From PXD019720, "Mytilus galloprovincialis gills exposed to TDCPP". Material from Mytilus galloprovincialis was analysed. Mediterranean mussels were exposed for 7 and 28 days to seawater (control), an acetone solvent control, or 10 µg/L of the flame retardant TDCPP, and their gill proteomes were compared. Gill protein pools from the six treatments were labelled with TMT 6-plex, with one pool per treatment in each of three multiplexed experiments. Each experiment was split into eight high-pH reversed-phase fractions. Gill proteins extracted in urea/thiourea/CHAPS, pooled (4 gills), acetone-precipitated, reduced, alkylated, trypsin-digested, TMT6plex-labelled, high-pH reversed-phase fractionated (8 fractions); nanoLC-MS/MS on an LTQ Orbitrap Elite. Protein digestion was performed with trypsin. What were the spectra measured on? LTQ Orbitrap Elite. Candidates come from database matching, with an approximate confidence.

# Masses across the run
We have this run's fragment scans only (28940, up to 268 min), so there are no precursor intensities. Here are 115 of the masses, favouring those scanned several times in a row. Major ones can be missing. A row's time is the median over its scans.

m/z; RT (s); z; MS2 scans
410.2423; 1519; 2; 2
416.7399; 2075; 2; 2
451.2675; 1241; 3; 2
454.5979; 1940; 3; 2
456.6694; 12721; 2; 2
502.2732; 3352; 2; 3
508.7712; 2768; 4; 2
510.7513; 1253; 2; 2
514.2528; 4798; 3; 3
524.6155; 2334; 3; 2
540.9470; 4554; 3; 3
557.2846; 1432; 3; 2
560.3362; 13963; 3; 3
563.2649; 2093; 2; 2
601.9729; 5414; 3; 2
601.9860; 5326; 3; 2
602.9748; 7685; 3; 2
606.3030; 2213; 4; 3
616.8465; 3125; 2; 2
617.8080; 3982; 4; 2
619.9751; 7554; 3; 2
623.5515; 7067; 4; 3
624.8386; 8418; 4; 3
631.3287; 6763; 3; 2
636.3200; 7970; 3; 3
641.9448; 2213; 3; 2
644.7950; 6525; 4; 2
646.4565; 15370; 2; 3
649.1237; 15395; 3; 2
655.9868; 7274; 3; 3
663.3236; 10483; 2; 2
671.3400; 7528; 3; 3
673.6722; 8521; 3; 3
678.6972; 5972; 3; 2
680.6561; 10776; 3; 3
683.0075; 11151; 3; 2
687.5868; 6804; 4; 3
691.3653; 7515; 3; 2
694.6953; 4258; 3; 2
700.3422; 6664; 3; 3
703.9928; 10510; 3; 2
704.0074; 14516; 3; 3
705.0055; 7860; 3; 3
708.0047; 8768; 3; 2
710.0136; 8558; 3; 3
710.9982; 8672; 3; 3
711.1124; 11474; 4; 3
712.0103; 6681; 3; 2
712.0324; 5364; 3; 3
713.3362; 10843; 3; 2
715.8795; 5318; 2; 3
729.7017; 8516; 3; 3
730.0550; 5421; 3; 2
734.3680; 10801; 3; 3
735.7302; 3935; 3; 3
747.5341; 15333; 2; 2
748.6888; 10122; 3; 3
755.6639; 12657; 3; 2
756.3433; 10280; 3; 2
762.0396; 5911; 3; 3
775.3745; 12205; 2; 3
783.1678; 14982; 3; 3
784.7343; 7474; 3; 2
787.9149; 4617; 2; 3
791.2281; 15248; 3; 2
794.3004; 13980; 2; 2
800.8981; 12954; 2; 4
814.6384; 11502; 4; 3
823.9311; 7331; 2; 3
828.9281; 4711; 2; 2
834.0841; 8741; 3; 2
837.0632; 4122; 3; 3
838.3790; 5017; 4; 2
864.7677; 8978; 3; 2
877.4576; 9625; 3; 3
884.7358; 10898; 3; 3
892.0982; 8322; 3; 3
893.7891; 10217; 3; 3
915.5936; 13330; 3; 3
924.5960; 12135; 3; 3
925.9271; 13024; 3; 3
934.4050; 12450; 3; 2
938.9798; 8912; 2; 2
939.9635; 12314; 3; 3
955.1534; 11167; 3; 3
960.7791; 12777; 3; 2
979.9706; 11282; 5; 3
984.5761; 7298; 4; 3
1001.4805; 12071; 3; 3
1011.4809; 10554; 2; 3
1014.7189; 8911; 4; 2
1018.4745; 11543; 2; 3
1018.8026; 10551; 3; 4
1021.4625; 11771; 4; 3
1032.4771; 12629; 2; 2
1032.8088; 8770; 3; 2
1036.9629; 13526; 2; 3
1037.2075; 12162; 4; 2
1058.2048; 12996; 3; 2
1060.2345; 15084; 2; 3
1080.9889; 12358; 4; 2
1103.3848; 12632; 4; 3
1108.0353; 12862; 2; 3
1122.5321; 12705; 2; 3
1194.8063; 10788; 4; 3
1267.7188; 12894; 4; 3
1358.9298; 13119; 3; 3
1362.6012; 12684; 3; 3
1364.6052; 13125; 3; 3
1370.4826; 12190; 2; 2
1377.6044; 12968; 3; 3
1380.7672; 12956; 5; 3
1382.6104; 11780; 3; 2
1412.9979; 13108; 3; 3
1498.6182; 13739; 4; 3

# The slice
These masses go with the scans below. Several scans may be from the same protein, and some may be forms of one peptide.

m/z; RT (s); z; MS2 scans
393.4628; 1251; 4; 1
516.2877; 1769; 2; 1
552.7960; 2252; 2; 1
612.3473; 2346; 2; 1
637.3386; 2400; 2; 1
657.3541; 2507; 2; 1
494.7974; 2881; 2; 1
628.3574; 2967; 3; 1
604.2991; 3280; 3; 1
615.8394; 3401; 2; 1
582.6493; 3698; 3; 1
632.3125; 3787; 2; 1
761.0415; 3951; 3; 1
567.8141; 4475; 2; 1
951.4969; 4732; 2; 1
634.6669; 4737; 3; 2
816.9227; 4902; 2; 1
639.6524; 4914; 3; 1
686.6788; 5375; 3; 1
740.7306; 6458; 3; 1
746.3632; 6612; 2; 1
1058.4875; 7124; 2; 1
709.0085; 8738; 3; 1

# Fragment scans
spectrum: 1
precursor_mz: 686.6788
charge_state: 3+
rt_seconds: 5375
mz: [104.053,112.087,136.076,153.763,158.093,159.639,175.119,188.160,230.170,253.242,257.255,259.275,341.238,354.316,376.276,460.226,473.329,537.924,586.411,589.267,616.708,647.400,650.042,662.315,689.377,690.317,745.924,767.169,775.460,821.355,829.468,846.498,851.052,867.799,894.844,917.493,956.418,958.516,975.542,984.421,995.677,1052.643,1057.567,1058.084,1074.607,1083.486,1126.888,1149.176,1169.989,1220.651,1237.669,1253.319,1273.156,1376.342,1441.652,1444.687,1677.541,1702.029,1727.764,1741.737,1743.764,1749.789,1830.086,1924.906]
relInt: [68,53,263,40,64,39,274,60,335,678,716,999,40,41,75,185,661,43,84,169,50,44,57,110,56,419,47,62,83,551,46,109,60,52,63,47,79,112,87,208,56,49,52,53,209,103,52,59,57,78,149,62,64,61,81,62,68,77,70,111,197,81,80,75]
Assigned peaks: b5 (821.355), b4 (690.317), cleaved tag (230.170), y1 (175.119), immonium Y (136.076), y7 (1074.607), b6 (984.421), b2 (460.226), b3 (589.267), y8 (1237.669), y6-NH3 (958.516), a4 (662.315), y5 (846.498), b7 (1083.486), y6 (975.542), y4 (775.460), a6 (956.418), y8-NH3 (1220.651), immonium M (104.053), y1-NH3 (158.093), immonium R-NH3 (112.087), y7-NH3 (1057.567), y5-NH3 (829.468), y3 (647.400)
Sequence: (+229.16)-DDETMYVEAQK(+229.16)DR [very strong]

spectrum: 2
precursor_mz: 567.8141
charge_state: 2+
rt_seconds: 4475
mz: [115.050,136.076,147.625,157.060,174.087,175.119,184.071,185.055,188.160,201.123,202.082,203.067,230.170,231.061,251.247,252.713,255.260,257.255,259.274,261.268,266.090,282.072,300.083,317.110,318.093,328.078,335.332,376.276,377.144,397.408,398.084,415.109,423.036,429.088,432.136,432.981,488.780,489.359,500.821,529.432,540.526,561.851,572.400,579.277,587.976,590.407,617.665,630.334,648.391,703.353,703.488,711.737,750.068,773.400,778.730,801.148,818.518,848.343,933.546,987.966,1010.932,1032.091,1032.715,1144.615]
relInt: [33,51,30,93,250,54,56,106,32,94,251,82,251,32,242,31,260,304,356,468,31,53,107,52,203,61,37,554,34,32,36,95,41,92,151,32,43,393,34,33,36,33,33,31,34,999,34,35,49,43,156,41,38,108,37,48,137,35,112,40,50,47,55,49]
Assigned peaks: y3 (590.407), y1 (376.276), y2 (489.359), b2 (202.082), cleaved tag (230.170), a2 (174.087), internal-SDD (318.093), y4 (703.488), b4 (432.136), y5 (818.518), y6 (933.546), b3-NH3 (300.083), b2-NH3 (185.055), b4-NH3 (415.109), internal-SD (203.067), b2-H2O (184.071), b3 (317.110), y3-H2O (572.400), internal-DD (231.061)
Sequence: NSDDITLK(+229.16) [very strong]

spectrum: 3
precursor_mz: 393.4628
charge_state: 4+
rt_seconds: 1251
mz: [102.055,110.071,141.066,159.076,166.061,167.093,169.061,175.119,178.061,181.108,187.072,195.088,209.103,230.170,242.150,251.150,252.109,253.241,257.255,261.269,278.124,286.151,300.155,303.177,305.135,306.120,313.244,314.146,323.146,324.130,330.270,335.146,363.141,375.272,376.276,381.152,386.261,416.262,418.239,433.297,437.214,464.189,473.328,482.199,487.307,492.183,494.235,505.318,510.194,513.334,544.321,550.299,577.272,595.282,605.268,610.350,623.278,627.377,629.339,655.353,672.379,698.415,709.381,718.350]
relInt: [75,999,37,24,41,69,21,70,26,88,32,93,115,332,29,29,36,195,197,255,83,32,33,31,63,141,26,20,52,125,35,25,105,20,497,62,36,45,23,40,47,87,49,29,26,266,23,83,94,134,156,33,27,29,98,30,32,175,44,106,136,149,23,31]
Assigned peaks: immonium H (110.071), y1 (376.276), cleaved tag (230.170), b5-H2O (492.183), y3 (627.377), y4 (698.415), b3-H2O (306.120), y2 (513.334), b3 (324.130), internal-HA (209.103), b4-H2O (363.141), b6-H2O (605.268), b5 (510.194), internal-GH (195.088), internal-HA-CO (181.108), a1 (102.055), internal-GH-CO (167.093), b4 (381.152), internal-HAN (323.146), b8^2+ (437.214), internal-NH (252.109), internal-GEL (300.155), b6 (623.278), b2 (187.072), b7-H2O (718.350), y3-NH3 (610.350), a5 (482.199), a6 (595.282), internal-IH (251.150), a2 (159.076), y5^2+ (418.239), b2-H2O (169.061)
Sequence: EGHGELIHANHK(+229.16) [very strong]

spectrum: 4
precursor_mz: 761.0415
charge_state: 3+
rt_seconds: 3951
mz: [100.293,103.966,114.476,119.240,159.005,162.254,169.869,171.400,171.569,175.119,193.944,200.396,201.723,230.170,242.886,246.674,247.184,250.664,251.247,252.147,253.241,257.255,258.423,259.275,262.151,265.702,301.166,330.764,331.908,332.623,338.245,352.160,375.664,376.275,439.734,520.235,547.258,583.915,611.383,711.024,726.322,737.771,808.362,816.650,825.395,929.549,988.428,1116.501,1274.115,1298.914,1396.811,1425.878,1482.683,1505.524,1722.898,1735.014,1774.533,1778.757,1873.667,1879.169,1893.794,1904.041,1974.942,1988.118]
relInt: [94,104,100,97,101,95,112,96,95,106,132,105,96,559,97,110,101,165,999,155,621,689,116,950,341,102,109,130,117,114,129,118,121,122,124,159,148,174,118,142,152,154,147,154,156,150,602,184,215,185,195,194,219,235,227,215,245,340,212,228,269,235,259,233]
Assigned peaks: y8 (988.428), cleaved tag (230.170), y2 (262.151), y9 (1116.501), y4 (520.235), b3 (547.258), b5 (808.362), y1 (175.119)
Sequence: (+229.16)-DDSFNK(+229.16)QPQQDEESR [strong]

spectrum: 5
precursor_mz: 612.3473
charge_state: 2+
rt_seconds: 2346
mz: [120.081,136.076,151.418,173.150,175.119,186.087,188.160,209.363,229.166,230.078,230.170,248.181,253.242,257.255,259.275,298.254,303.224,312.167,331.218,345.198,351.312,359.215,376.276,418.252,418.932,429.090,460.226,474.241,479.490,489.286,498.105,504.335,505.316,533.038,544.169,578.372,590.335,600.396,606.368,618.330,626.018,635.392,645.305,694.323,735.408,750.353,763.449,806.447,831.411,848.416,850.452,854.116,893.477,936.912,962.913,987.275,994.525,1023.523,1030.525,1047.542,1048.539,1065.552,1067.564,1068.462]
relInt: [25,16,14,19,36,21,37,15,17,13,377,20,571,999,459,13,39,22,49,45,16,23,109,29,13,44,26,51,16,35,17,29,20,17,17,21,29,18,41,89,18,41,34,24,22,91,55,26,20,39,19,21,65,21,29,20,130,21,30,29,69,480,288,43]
Assigned peaks: cleaved tag (230.170), y1 (376.276), b4 (618.330), y6 (893.477), b1 (331.218), y3 (606.368), a1 (303.224), b6 (848.416), b3 (489.286), b2 (418.252), a4 (590.335), y5 (806.447), y4 (735.408), y2 (505.316)
Sequence: (+229.16)-TSAETEK(+229.16) [strong]

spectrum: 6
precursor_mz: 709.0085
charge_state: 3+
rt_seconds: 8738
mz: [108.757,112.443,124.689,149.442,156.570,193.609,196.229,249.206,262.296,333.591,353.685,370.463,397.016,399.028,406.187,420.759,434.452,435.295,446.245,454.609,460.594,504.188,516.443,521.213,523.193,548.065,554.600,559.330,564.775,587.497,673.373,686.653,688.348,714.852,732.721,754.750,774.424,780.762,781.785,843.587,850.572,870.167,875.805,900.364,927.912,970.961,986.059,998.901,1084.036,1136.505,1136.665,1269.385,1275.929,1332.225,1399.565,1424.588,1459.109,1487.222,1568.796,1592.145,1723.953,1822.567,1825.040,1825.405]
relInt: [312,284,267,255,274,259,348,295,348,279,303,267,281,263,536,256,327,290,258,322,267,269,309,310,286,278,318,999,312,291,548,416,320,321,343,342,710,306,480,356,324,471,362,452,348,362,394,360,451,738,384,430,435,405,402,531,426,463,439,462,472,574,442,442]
Assigned peaks: b3 (559.330), b8 (1136.505), b5 (774.424), b4 (673.373), y3 (406.187), y4 (521.213), y4-NH3 (504.188), b2 (446.245)
Sequence: (+229.16)-DTINTSC(+57.02)DIELLDAC(+57.02)R [strong]

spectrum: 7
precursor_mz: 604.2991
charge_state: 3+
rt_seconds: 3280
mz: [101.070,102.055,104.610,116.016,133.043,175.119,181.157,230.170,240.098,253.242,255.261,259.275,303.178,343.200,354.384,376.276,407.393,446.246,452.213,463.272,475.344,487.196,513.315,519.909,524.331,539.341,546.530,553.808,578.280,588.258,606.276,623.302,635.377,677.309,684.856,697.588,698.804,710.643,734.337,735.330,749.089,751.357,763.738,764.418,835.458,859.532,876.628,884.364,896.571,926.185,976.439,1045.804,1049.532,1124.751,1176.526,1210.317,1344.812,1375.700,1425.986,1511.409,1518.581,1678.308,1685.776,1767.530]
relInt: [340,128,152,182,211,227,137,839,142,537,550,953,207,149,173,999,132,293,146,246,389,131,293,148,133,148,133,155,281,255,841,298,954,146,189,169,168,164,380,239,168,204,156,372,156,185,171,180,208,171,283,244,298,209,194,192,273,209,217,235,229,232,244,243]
Assigned peaks: y1 (376.276), y3 (635.377), b3 (606.276), cleaved tag (230.170), y2 (475.344), b4 (734.337), y4 (764.418), immonium Q (101.070), b2 (446.246), b6 (976.439), a3 (578.280), immonium C(cam) (133.043), b8 (1176.526), y5 (835.458), immonium E (102.055)
Sequence: (+229.16)-ESC(+57.02)QQNAEC(+57.02)VK(+229.16) [very strong]

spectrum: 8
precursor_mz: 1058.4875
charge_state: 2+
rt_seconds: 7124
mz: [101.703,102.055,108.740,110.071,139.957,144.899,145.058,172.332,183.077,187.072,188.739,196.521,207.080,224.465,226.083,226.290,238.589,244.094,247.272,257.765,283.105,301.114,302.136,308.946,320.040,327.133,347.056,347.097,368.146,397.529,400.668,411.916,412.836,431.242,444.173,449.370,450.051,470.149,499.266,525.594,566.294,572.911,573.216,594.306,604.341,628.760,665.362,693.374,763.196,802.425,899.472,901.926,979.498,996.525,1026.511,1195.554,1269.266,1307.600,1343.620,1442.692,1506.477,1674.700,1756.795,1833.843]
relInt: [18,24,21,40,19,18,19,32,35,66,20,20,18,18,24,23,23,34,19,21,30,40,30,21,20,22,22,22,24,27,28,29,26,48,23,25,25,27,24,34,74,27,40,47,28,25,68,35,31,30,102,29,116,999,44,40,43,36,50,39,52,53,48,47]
Assigned peaks: y8 (996.525), y8-NH3 (979.498), y7 (899.472), y4 (566.294), y5 (665.362), internal-GE (187.072), internal-PPHV (431.242), internal-PPHVY (594.306), immonium H (110.071), b5 (573.216), internal-GEN (301.114), internal-PPHVYV (693.374), b2-H2O (183.077), internal-EN (244.094), internal-GEN-H2O (283.105), y6 (802.425), a3 (302.136), internal-EN-H2O (226.083), internal-HVYV (499.266), immonium E (102.055), b4 (444.173)
Sequence: (+42.01)-TGENETVTMDPPHVYVER [very strong]

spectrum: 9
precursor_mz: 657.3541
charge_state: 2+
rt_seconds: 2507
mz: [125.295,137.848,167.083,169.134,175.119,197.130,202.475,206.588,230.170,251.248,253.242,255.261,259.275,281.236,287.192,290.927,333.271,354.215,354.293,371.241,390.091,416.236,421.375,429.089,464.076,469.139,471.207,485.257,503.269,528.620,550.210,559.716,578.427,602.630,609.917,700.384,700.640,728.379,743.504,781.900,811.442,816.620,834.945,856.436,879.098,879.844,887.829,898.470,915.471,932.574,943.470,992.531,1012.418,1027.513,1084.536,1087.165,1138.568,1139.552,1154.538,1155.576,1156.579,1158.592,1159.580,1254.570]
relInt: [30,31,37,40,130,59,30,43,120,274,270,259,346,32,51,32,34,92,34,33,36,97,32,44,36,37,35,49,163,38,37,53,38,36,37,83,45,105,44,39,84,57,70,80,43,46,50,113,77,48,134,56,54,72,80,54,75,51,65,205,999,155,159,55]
Assigned peaks: b3 (503.269), b8 (943.470), y1 (175.119), cleaved tag (230.170), y9 (898.470), b5 (728.379), b2 (416.236), y3-NH3 (354.215), y8 (811.442), a5 (700.384), b7 (856.436), a8 (915.471), y10 (1027.513), b1 (287.192), b3-H2O (485.257), y3 (371.241)
Sequence: (+229.16)-GESPQAGSPVR [very strong]

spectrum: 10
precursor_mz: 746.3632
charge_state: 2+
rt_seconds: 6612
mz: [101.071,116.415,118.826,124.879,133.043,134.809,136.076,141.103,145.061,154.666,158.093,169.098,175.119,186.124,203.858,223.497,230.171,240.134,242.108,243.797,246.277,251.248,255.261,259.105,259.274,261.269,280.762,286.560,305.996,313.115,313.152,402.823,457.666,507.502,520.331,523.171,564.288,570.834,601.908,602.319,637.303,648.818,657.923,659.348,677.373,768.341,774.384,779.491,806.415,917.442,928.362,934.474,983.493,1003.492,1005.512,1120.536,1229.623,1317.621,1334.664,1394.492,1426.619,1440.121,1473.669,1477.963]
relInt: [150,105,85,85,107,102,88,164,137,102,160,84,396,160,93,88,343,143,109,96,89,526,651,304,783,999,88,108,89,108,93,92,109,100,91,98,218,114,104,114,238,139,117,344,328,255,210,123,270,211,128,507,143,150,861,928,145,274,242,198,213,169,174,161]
Assigned peaks: y10 (1120.536), y9 (1005.512), y8 (934.474), y1 (175.119), y6 (677.373), b3 (259.105), y7 (806.415), y5 (564.288), y8-NH3 (917.442), y1-NH3 (158.093), immonium Q (101.071), b2 (145.061)
Sequence: SGNIDAQELGNAFR [very strong]

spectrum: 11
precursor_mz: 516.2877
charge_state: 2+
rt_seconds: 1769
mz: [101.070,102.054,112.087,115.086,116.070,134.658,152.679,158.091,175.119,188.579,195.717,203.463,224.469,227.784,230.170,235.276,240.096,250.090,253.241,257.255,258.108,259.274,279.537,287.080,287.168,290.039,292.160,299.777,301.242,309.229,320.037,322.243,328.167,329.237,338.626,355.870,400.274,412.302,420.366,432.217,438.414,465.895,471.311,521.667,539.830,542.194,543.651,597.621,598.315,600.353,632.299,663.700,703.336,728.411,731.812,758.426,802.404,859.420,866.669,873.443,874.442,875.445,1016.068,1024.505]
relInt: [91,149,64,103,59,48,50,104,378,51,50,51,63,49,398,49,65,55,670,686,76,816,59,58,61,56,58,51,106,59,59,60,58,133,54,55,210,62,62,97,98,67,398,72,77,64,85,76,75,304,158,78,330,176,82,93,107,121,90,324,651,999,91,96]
Assigned peaks: cleaved tag (230.170), b3 (471.311), y1 (175.119), y6 (703.336), b4 (600.353), b2 (400.274), b5 (728.411), y5 (632.299), immonium E (102.054), b1 (329.237), a1 (301.242), y1-NH3 (158.091), y3 (432.217), immonium Q (101.070), immonium R-NH3 (112.087)
Sequence: (+229.16)-VAAEQER [very strong]

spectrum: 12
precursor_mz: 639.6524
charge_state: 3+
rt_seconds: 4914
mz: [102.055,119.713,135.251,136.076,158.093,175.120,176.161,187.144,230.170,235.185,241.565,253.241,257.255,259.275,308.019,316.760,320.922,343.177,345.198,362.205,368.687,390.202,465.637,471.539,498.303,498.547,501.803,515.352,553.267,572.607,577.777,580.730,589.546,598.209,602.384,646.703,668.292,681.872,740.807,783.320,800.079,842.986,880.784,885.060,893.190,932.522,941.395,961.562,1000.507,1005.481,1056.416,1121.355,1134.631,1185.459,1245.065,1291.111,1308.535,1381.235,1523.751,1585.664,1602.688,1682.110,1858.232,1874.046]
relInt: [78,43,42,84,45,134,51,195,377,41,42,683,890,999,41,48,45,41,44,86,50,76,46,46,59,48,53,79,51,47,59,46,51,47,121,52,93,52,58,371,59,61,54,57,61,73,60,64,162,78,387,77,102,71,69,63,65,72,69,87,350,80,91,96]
Assigned peaks: b7 (1056.416), cleaved tag (230.170), b4 (783.320), y1 (175.120), y3-NH3 (602.384), y8 (1134.631), b3 (668.292), a1 (362.205), immonium Y (136.076), y2-NH3 (515.352), immonium E (102.055), b1 (390.202), b8 (1185.459), b6 (941.395), b2 (553.267), y1-NH3 (158.093)
Sequence: (+229.16)-C(+57.02)YDDASDELSK(+229.16)R [very strong]

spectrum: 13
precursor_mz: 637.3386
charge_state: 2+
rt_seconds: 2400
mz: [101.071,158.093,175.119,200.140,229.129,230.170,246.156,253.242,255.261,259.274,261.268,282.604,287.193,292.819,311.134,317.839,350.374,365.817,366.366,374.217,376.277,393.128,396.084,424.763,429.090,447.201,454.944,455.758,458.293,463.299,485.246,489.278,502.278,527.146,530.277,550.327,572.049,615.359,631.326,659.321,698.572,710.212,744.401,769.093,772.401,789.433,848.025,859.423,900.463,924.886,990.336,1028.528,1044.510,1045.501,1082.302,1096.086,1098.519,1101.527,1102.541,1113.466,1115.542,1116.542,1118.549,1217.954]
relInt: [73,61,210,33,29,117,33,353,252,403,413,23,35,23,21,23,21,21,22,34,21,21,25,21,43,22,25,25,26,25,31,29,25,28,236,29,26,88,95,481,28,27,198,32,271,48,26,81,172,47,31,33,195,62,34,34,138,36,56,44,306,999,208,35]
Assigned peaks: b4 (659.321), b5 (772.401), b3 (530.277), y1 (175.119), y6 (744.401), b6 (900.463), cleaved tag (230.170), a4 (631.326), y5 (615.359), y7 (859.423), immonium Q (101.071), y1-NH3 (158.093), b1 (287.193), y3 (374.217), y2 (246.156), b7 (1028.528), y4-NH3 (485.246), y2-NH3 (229.129), y4 (502.278)
Sequence: (+229.16)-GQDEIQQAR [very strong]

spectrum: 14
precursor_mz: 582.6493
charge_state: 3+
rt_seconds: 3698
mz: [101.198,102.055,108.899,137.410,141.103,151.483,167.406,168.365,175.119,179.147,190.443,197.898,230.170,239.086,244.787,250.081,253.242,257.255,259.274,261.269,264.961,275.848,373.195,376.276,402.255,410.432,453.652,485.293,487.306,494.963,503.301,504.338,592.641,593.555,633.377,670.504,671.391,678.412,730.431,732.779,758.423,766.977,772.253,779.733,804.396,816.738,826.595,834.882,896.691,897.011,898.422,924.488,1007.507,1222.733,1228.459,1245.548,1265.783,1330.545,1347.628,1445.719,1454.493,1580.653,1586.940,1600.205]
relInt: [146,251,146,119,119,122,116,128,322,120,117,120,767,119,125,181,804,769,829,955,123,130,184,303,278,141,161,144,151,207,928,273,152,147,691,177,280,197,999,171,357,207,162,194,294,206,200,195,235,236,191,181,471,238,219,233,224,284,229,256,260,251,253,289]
Assigned peaks: y4 (730.431), b3 (503.301), cleaved tag (230.170), y3 (633.377), b6 (758.423), y1 (376.276), b5 (671.391), b2 (402.255), y2 (504.338), y11 (1445.719), immonium E (102.055), y2-NH3 (487.306), b3-H2O (485.293)
Sequence: (+229.16)-ATTPASEEPEQK(+229.16) [very strong]

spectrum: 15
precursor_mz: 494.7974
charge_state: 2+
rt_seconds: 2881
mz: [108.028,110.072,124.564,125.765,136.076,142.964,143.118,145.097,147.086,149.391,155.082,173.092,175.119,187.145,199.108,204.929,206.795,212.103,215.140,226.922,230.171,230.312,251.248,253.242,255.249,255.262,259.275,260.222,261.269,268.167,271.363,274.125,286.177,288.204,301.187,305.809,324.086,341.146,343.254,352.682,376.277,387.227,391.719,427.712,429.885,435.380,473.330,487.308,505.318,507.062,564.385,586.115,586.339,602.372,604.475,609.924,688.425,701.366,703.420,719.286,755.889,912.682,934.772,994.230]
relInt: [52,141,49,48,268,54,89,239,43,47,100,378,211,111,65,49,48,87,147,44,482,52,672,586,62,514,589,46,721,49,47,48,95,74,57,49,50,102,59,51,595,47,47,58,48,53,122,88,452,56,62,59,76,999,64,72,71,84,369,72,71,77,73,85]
Assigned peaks: y3 (602.372), y1 (376.277), cleaved tag (230.171), y2 (505.318), b2 (173.092), y4 (703.420), a2 (145.097), b2-H2O (155.082), b3 (286.177), y2-H2O (487.308), b3-H2O (268.167), b4 (387.227)
Sequence: TAITPEK(+229.16) [strong]

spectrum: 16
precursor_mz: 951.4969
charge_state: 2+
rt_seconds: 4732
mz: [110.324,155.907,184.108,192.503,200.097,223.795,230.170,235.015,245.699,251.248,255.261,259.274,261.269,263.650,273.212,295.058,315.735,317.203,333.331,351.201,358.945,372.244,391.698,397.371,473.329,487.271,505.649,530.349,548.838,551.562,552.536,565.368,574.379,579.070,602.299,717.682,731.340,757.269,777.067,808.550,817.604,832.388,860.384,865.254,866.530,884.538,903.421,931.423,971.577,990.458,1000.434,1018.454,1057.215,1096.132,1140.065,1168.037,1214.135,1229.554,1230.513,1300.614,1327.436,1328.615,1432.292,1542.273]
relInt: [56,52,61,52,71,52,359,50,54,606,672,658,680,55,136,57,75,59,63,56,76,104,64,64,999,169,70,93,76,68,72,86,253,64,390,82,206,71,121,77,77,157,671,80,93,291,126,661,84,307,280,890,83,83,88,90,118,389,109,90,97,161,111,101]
Assigned peaks: y2 (473.329), b8 (1018.454), b6 (860.384), b7 (931.423), b4 (602.299), b10 (1229.554), cleaved tag (230.170), a8 (990.458), y6 (884.538), b8-H2O (1000.434), y3 (574.379), b5 (731.340), b3 (487.271), b11 (1328.615), a6 (832.388), a1 (273.212), a7 (903.421), b2 (372.244), y6-H2O (866.530), y7 (971.577)
Sequence: (+229.16)-AADDEEASPNVTPK(+229.16) [very strong]

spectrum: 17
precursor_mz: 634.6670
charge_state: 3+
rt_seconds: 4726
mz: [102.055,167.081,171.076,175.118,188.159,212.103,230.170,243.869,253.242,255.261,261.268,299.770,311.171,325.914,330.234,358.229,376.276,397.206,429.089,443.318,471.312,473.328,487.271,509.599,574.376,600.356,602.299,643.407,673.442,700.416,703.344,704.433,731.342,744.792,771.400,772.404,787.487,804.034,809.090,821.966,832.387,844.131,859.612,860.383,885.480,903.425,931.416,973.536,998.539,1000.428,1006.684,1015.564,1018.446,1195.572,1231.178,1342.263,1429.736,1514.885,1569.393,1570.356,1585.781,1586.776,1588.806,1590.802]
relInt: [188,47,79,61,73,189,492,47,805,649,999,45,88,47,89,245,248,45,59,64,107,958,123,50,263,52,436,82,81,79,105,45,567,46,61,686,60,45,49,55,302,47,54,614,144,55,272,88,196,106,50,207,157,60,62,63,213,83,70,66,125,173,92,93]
The same neutral mass as scan 16, at another charge and at about the same time. Recurring here: that scan's b3, b4, b5, b6, b7, b8, y2 and y3.
Assigned peaks: y2 (473.328), b6 (860.383), b5 (731.342), cleaved tag (230.170), b4 (602.299), a6 (832.387), b7 (931.416), y3 (574.376), y1 (376.276), immonium E (102.055), b8 (1018.446), b3 (487.271), a5 (703.344), internal-PNV (311.171), y4 (673.442), y5 (787.487), a7 (903.425)
Sequence: (+229.16)-AADDEEASPNVTPK(+229.16) [very strong]

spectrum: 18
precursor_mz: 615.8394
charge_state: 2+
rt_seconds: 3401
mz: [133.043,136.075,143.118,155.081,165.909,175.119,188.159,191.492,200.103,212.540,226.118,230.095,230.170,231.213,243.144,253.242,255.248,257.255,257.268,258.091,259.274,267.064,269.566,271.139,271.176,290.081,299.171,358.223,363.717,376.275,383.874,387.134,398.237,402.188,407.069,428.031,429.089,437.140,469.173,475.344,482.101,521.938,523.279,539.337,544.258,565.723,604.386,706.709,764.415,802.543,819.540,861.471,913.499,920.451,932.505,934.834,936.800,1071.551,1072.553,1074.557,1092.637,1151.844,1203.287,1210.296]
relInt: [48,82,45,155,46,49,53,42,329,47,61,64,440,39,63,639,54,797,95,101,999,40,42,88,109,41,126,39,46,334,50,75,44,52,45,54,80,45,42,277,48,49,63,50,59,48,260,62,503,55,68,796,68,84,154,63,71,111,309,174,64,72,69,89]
Assigned peaks: y5 (861.471), y4 (764.415), cleaved tag (230.170), y1 (376.275), b3 (200.103), y2 (475.344), y3 (604.386), y6 (932.505), b4 (299.171), a4 (271.176), internal-PC(+57.02)E (387.134), immonium C(cam) (133.043)
Sequence: AGAVAPC(+57.02)EVK(+229.16) [very strong]

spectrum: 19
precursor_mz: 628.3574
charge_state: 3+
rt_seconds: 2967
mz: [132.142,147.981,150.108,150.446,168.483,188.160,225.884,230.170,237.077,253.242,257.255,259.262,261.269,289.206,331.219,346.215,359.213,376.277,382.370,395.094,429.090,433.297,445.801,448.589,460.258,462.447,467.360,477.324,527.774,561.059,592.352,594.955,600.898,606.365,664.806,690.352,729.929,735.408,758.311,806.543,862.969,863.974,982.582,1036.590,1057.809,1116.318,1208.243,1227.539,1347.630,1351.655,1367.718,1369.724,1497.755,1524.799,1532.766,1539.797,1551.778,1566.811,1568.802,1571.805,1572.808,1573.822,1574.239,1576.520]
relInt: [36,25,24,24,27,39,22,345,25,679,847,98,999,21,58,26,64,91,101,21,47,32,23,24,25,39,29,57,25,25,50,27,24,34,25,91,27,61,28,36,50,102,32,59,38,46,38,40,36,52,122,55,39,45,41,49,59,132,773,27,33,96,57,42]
Assigned peaks: cleaved tag (230.170), b4 (690.352), y1 (376.277), b1 (359.213), y4 (735.408), a1 (331.219), y2 (477.324), y3 (606.365), b2 (460.258)
Sequence: (+229.16)-ETTETK(+229.16)EETK(+229.16) [strong]

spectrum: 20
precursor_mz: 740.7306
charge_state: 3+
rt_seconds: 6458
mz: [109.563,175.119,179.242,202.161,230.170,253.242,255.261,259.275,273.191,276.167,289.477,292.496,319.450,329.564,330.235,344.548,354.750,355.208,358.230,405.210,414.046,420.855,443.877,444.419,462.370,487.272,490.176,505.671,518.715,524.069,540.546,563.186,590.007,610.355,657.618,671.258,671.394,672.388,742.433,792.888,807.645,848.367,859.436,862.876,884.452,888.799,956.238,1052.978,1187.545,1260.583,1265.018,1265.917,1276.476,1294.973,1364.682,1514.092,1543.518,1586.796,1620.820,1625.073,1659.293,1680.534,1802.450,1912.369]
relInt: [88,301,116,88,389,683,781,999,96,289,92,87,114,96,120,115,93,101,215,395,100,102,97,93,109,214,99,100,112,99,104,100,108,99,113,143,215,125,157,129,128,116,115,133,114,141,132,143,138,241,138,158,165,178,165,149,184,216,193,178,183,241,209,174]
Assigned peaks: y3 (405.210), cleaved tag (230.170), y1 (175.119), y2 (276.167), b4 (671.394), b1 (358.230), b2 (487.272), y12 (1620.820), b5 (742.433), a1 (330.235)
Sequence: (+229.16)-QEIAAETEK(+229.16)EIDETR [strong]

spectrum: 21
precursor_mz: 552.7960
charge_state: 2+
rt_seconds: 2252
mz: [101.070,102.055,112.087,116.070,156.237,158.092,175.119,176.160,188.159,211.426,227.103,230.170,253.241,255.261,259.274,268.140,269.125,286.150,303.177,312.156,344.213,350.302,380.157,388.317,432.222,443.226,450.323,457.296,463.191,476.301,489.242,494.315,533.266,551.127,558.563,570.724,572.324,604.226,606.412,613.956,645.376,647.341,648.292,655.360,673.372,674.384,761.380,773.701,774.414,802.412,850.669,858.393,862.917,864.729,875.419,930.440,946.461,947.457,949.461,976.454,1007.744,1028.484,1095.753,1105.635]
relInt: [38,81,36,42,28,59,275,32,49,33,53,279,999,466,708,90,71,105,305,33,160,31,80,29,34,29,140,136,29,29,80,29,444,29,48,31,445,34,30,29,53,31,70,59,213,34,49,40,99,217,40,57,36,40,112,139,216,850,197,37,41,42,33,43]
Assigned peaks: b3 (572.324), y4 (533.266), y2 (303.177), cleaved tag (230.170), y1 (175.119), b5 (802.412), b4 (673.372), b1 (344.213), b2 (457.296), y2-NH3 (286.150), a5 (774.414), immonium E (102.055), y5 (648.292), b4-H2O (655.360), y1-NH3 (158.092), a4 (645.376), y6 (761.380), immonium Q (101.070), immonium R-NH3 (112.087), y3 (432.222)
Sequence: (+229.16)-NIDTEQR [very strong]

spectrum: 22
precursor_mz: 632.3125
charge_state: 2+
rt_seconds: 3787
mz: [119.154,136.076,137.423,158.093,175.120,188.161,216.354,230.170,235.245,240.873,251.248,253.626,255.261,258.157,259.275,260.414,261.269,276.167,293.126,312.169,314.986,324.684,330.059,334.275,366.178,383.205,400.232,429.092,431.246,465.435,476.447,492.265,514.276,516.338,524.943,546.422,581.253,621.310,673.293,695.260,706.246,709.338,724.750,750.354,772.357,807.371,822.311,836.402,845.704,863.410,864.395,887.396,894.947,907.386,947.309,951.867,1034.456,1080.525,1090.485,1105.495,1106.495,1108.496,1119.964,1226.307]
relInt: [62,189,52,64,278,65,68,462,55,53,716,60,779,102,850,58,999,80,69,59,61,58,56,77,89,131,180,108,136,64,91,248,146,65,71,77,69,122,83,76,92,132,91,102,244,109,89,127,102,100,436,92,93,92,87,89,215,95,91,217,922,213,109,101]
Assigned peaks: cleaved tag (230.170), b6 (864.395), y1 (175.120), b2 (492.265), y7 (772.357), y3 (400.232), y5 (514.276), y3-NH3 (383.205), a6 (836.402), b3 (621.310), b5 (807.371), b4 (750.354), y8 (887.396), y1-NH3 (158.093)
Sequence: (+229.16)-FDEEGGPQR [very strong]

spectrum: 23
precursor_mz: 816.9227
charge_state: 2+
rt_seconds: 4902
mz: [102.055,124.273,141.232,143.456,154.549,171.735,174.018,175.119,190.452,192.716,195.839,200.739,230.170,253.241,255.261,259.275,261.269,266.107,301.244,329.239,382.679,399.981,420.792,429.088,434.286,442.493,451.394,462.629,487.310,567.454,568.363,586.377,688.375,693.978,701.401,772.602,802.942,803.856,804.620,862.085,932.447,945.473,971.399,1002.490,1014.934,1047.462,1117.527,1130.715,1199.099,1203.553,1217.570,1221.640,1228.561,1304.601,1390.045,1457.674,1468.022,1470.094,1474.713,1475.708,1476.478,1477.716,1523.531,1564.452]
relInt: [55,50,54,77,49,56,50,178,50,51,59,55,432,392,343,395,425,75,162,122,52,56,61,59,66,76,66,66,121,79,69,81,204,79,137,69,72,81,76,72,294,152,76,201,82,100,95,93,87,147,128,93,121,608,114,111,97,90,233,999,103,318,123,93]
Assigned peaks: y12 (1304.601), cleaved tag (230.170), y8 (932.447), y6 (688.375), b8 (1002.490), y1 (175.119), a1 (301.244), b7 (945.473), y11 (1203.553), b5 (701.401), b10 (1217.570), b1 (329.239), b3 (487.310), y9 (1047.462), b4 (586.377), b4-H2O (568.363), immonium E (102.055)
Sequence: (+229.16)-VTGVDDEGNTLQR [very strong]

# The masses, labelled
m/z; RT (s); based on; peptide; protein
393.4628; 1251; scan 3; EGHGELIHANHK(+229.16); Radial spoke head 1 homolog (A0A8B6D4J4)
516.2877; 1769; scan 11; (+229.16)-VAAEQER; Myosin VI (A0A8B6H0Z6)
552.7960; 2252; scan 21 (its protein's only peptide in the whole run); (+229.16)-NIDTEQR; TLDc domain-containing protein (A0A8B6D4H3) (rests on one peptide)
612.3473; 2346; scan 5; (+229.16)-TSAETEK(+229.16); Dynein axonemal heavy chain 7 (A0A8B6GAC6)
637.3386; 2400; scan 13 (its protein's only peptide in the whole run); (+229.16)-GQDEIQQAR; cysteine--tRNA ligase (A0A8B6F3Y2) (rests on one peptide)
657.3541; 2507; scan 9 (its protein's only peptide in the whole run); (+229.16)-GESPQAGSPVR; Wiskott-Aldrich syndrome protein family member (A0A8B6DZU2) (rests on one peptide)
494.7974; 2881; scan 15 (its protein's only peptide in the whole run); TAITPEK(+229.16); EF-hand domain-containing protein (A0A8B6EQ50) (rests on one peptide)
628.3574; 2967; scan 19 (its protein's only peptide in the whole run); (+229.16)-ETTETK(+229.16)EETK(+229.16); Histone deacetylase (A0A8B6CG13) (rests on one peptide)
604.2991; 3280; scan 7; (+229.16)-ESC(+57.02)QQNAEC(+57.02)VK(+229.16); Cytochrome b-c1 complex subunit 6 (A0A8B6F2U6)
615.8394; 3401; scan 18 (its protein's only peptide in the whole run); AGAVAPC(+57.02)EVK(+229.16); 60S acidic ribosomal protein P0 (B6ZCB2) (rests on one peptide)
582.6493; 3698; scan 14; (+229.16)-ATTPASEEPEQK(+229.16); Dynein heavy chain 1, cytosolic (A0A8B6BSM2)
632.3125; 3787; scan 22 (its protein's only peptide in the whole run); (+229.16)-FDEEGGPQR; PERQ amino acid-rich with GYF domain-containing protein (A0A8B6E2A2) (rests on one peptide)
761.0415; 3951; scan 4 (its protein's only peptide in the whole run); (+229.16)-DDSFNK(+229.16)QPQQDEESR; OCIA domain-containing protein (A0A8B6FMU0) (rests on one peptide)
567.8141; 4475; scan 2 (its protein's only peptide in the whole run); NSDDITLK(+229.16); Protein TFG (A0A8B6E2S6) (rests on one peptide)
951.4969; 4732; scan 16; (+229.16)-AADDEEASPNVTPK(+229.16); Radial spoke head 1 homolog (A0A8B6D4J4)
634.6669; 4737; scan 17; (+229.16)-AADDEEASPNVTPK(+229.16); Radial spoke head 1 homolog (A0A8B6D4J4)
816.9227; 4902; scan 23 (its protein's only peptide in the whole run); (+229.16)-VTGVDDEGNTLQR; Hemicentin (A0A8B6H3R2) (rests on one peptide)
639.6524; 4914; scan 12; (+229.16)-C(+57.02)YDDASDELSK(+229.16)R; Uncharacterized protein (A0A8B6HF91)
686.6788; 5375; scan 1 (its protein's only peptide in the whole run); (+229.16)-DDETMYVEAQK(+229.16)DR; Arp2/3 complex 34 kDa subunit (A0A8B6CTE1) (rests on one peptide)
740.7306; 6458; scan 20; (+229.16)-QEIAAETEK(+229.16)EIDETR; Dynein axonemal heavy chain 7 (A0A8B6GAC6)
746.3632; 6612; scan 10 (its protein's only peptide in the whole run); SGNIDAQELGNAFR; Peflin (A0A8B6D0Y6) (rests on one peptide)
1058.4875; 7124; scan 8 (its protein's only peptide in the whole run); (+42.01)-TGENETVTMDPPHVYVER; Nucleoside diphosphate kinase homolog 5 (A0A8B6DBB7) (rests on one peptide)
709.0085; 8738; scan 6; (+229.16)-DTINTSC(+57.02)DIELLDAC(+57.02)R; Myosin VI (A0A8B6H0Z6)

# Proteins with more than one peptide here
- Scans 3, 16 and 17: 2 peptides of Radial spoke head 1 homolog (MGAL_10B001811, A0A8B6D4J4). These scans cover residues 147-158 and 197-210 of its 307 residues.
- Scans 5 and 20: 2 peptides of Dynein axonemal heavy chain 7 (MGAL_10B059751, A0A8B6GAC6). These scans cover residues 1914-1920 and 2481-2495 of its 3324 residues.
- Scans 6 and 11: 2 peptides of Myosin VI (MGAL_10B023042, A0A8B6H0Z6). These scans cover residues 931-937 and 1074-1089 of its 1258 residues.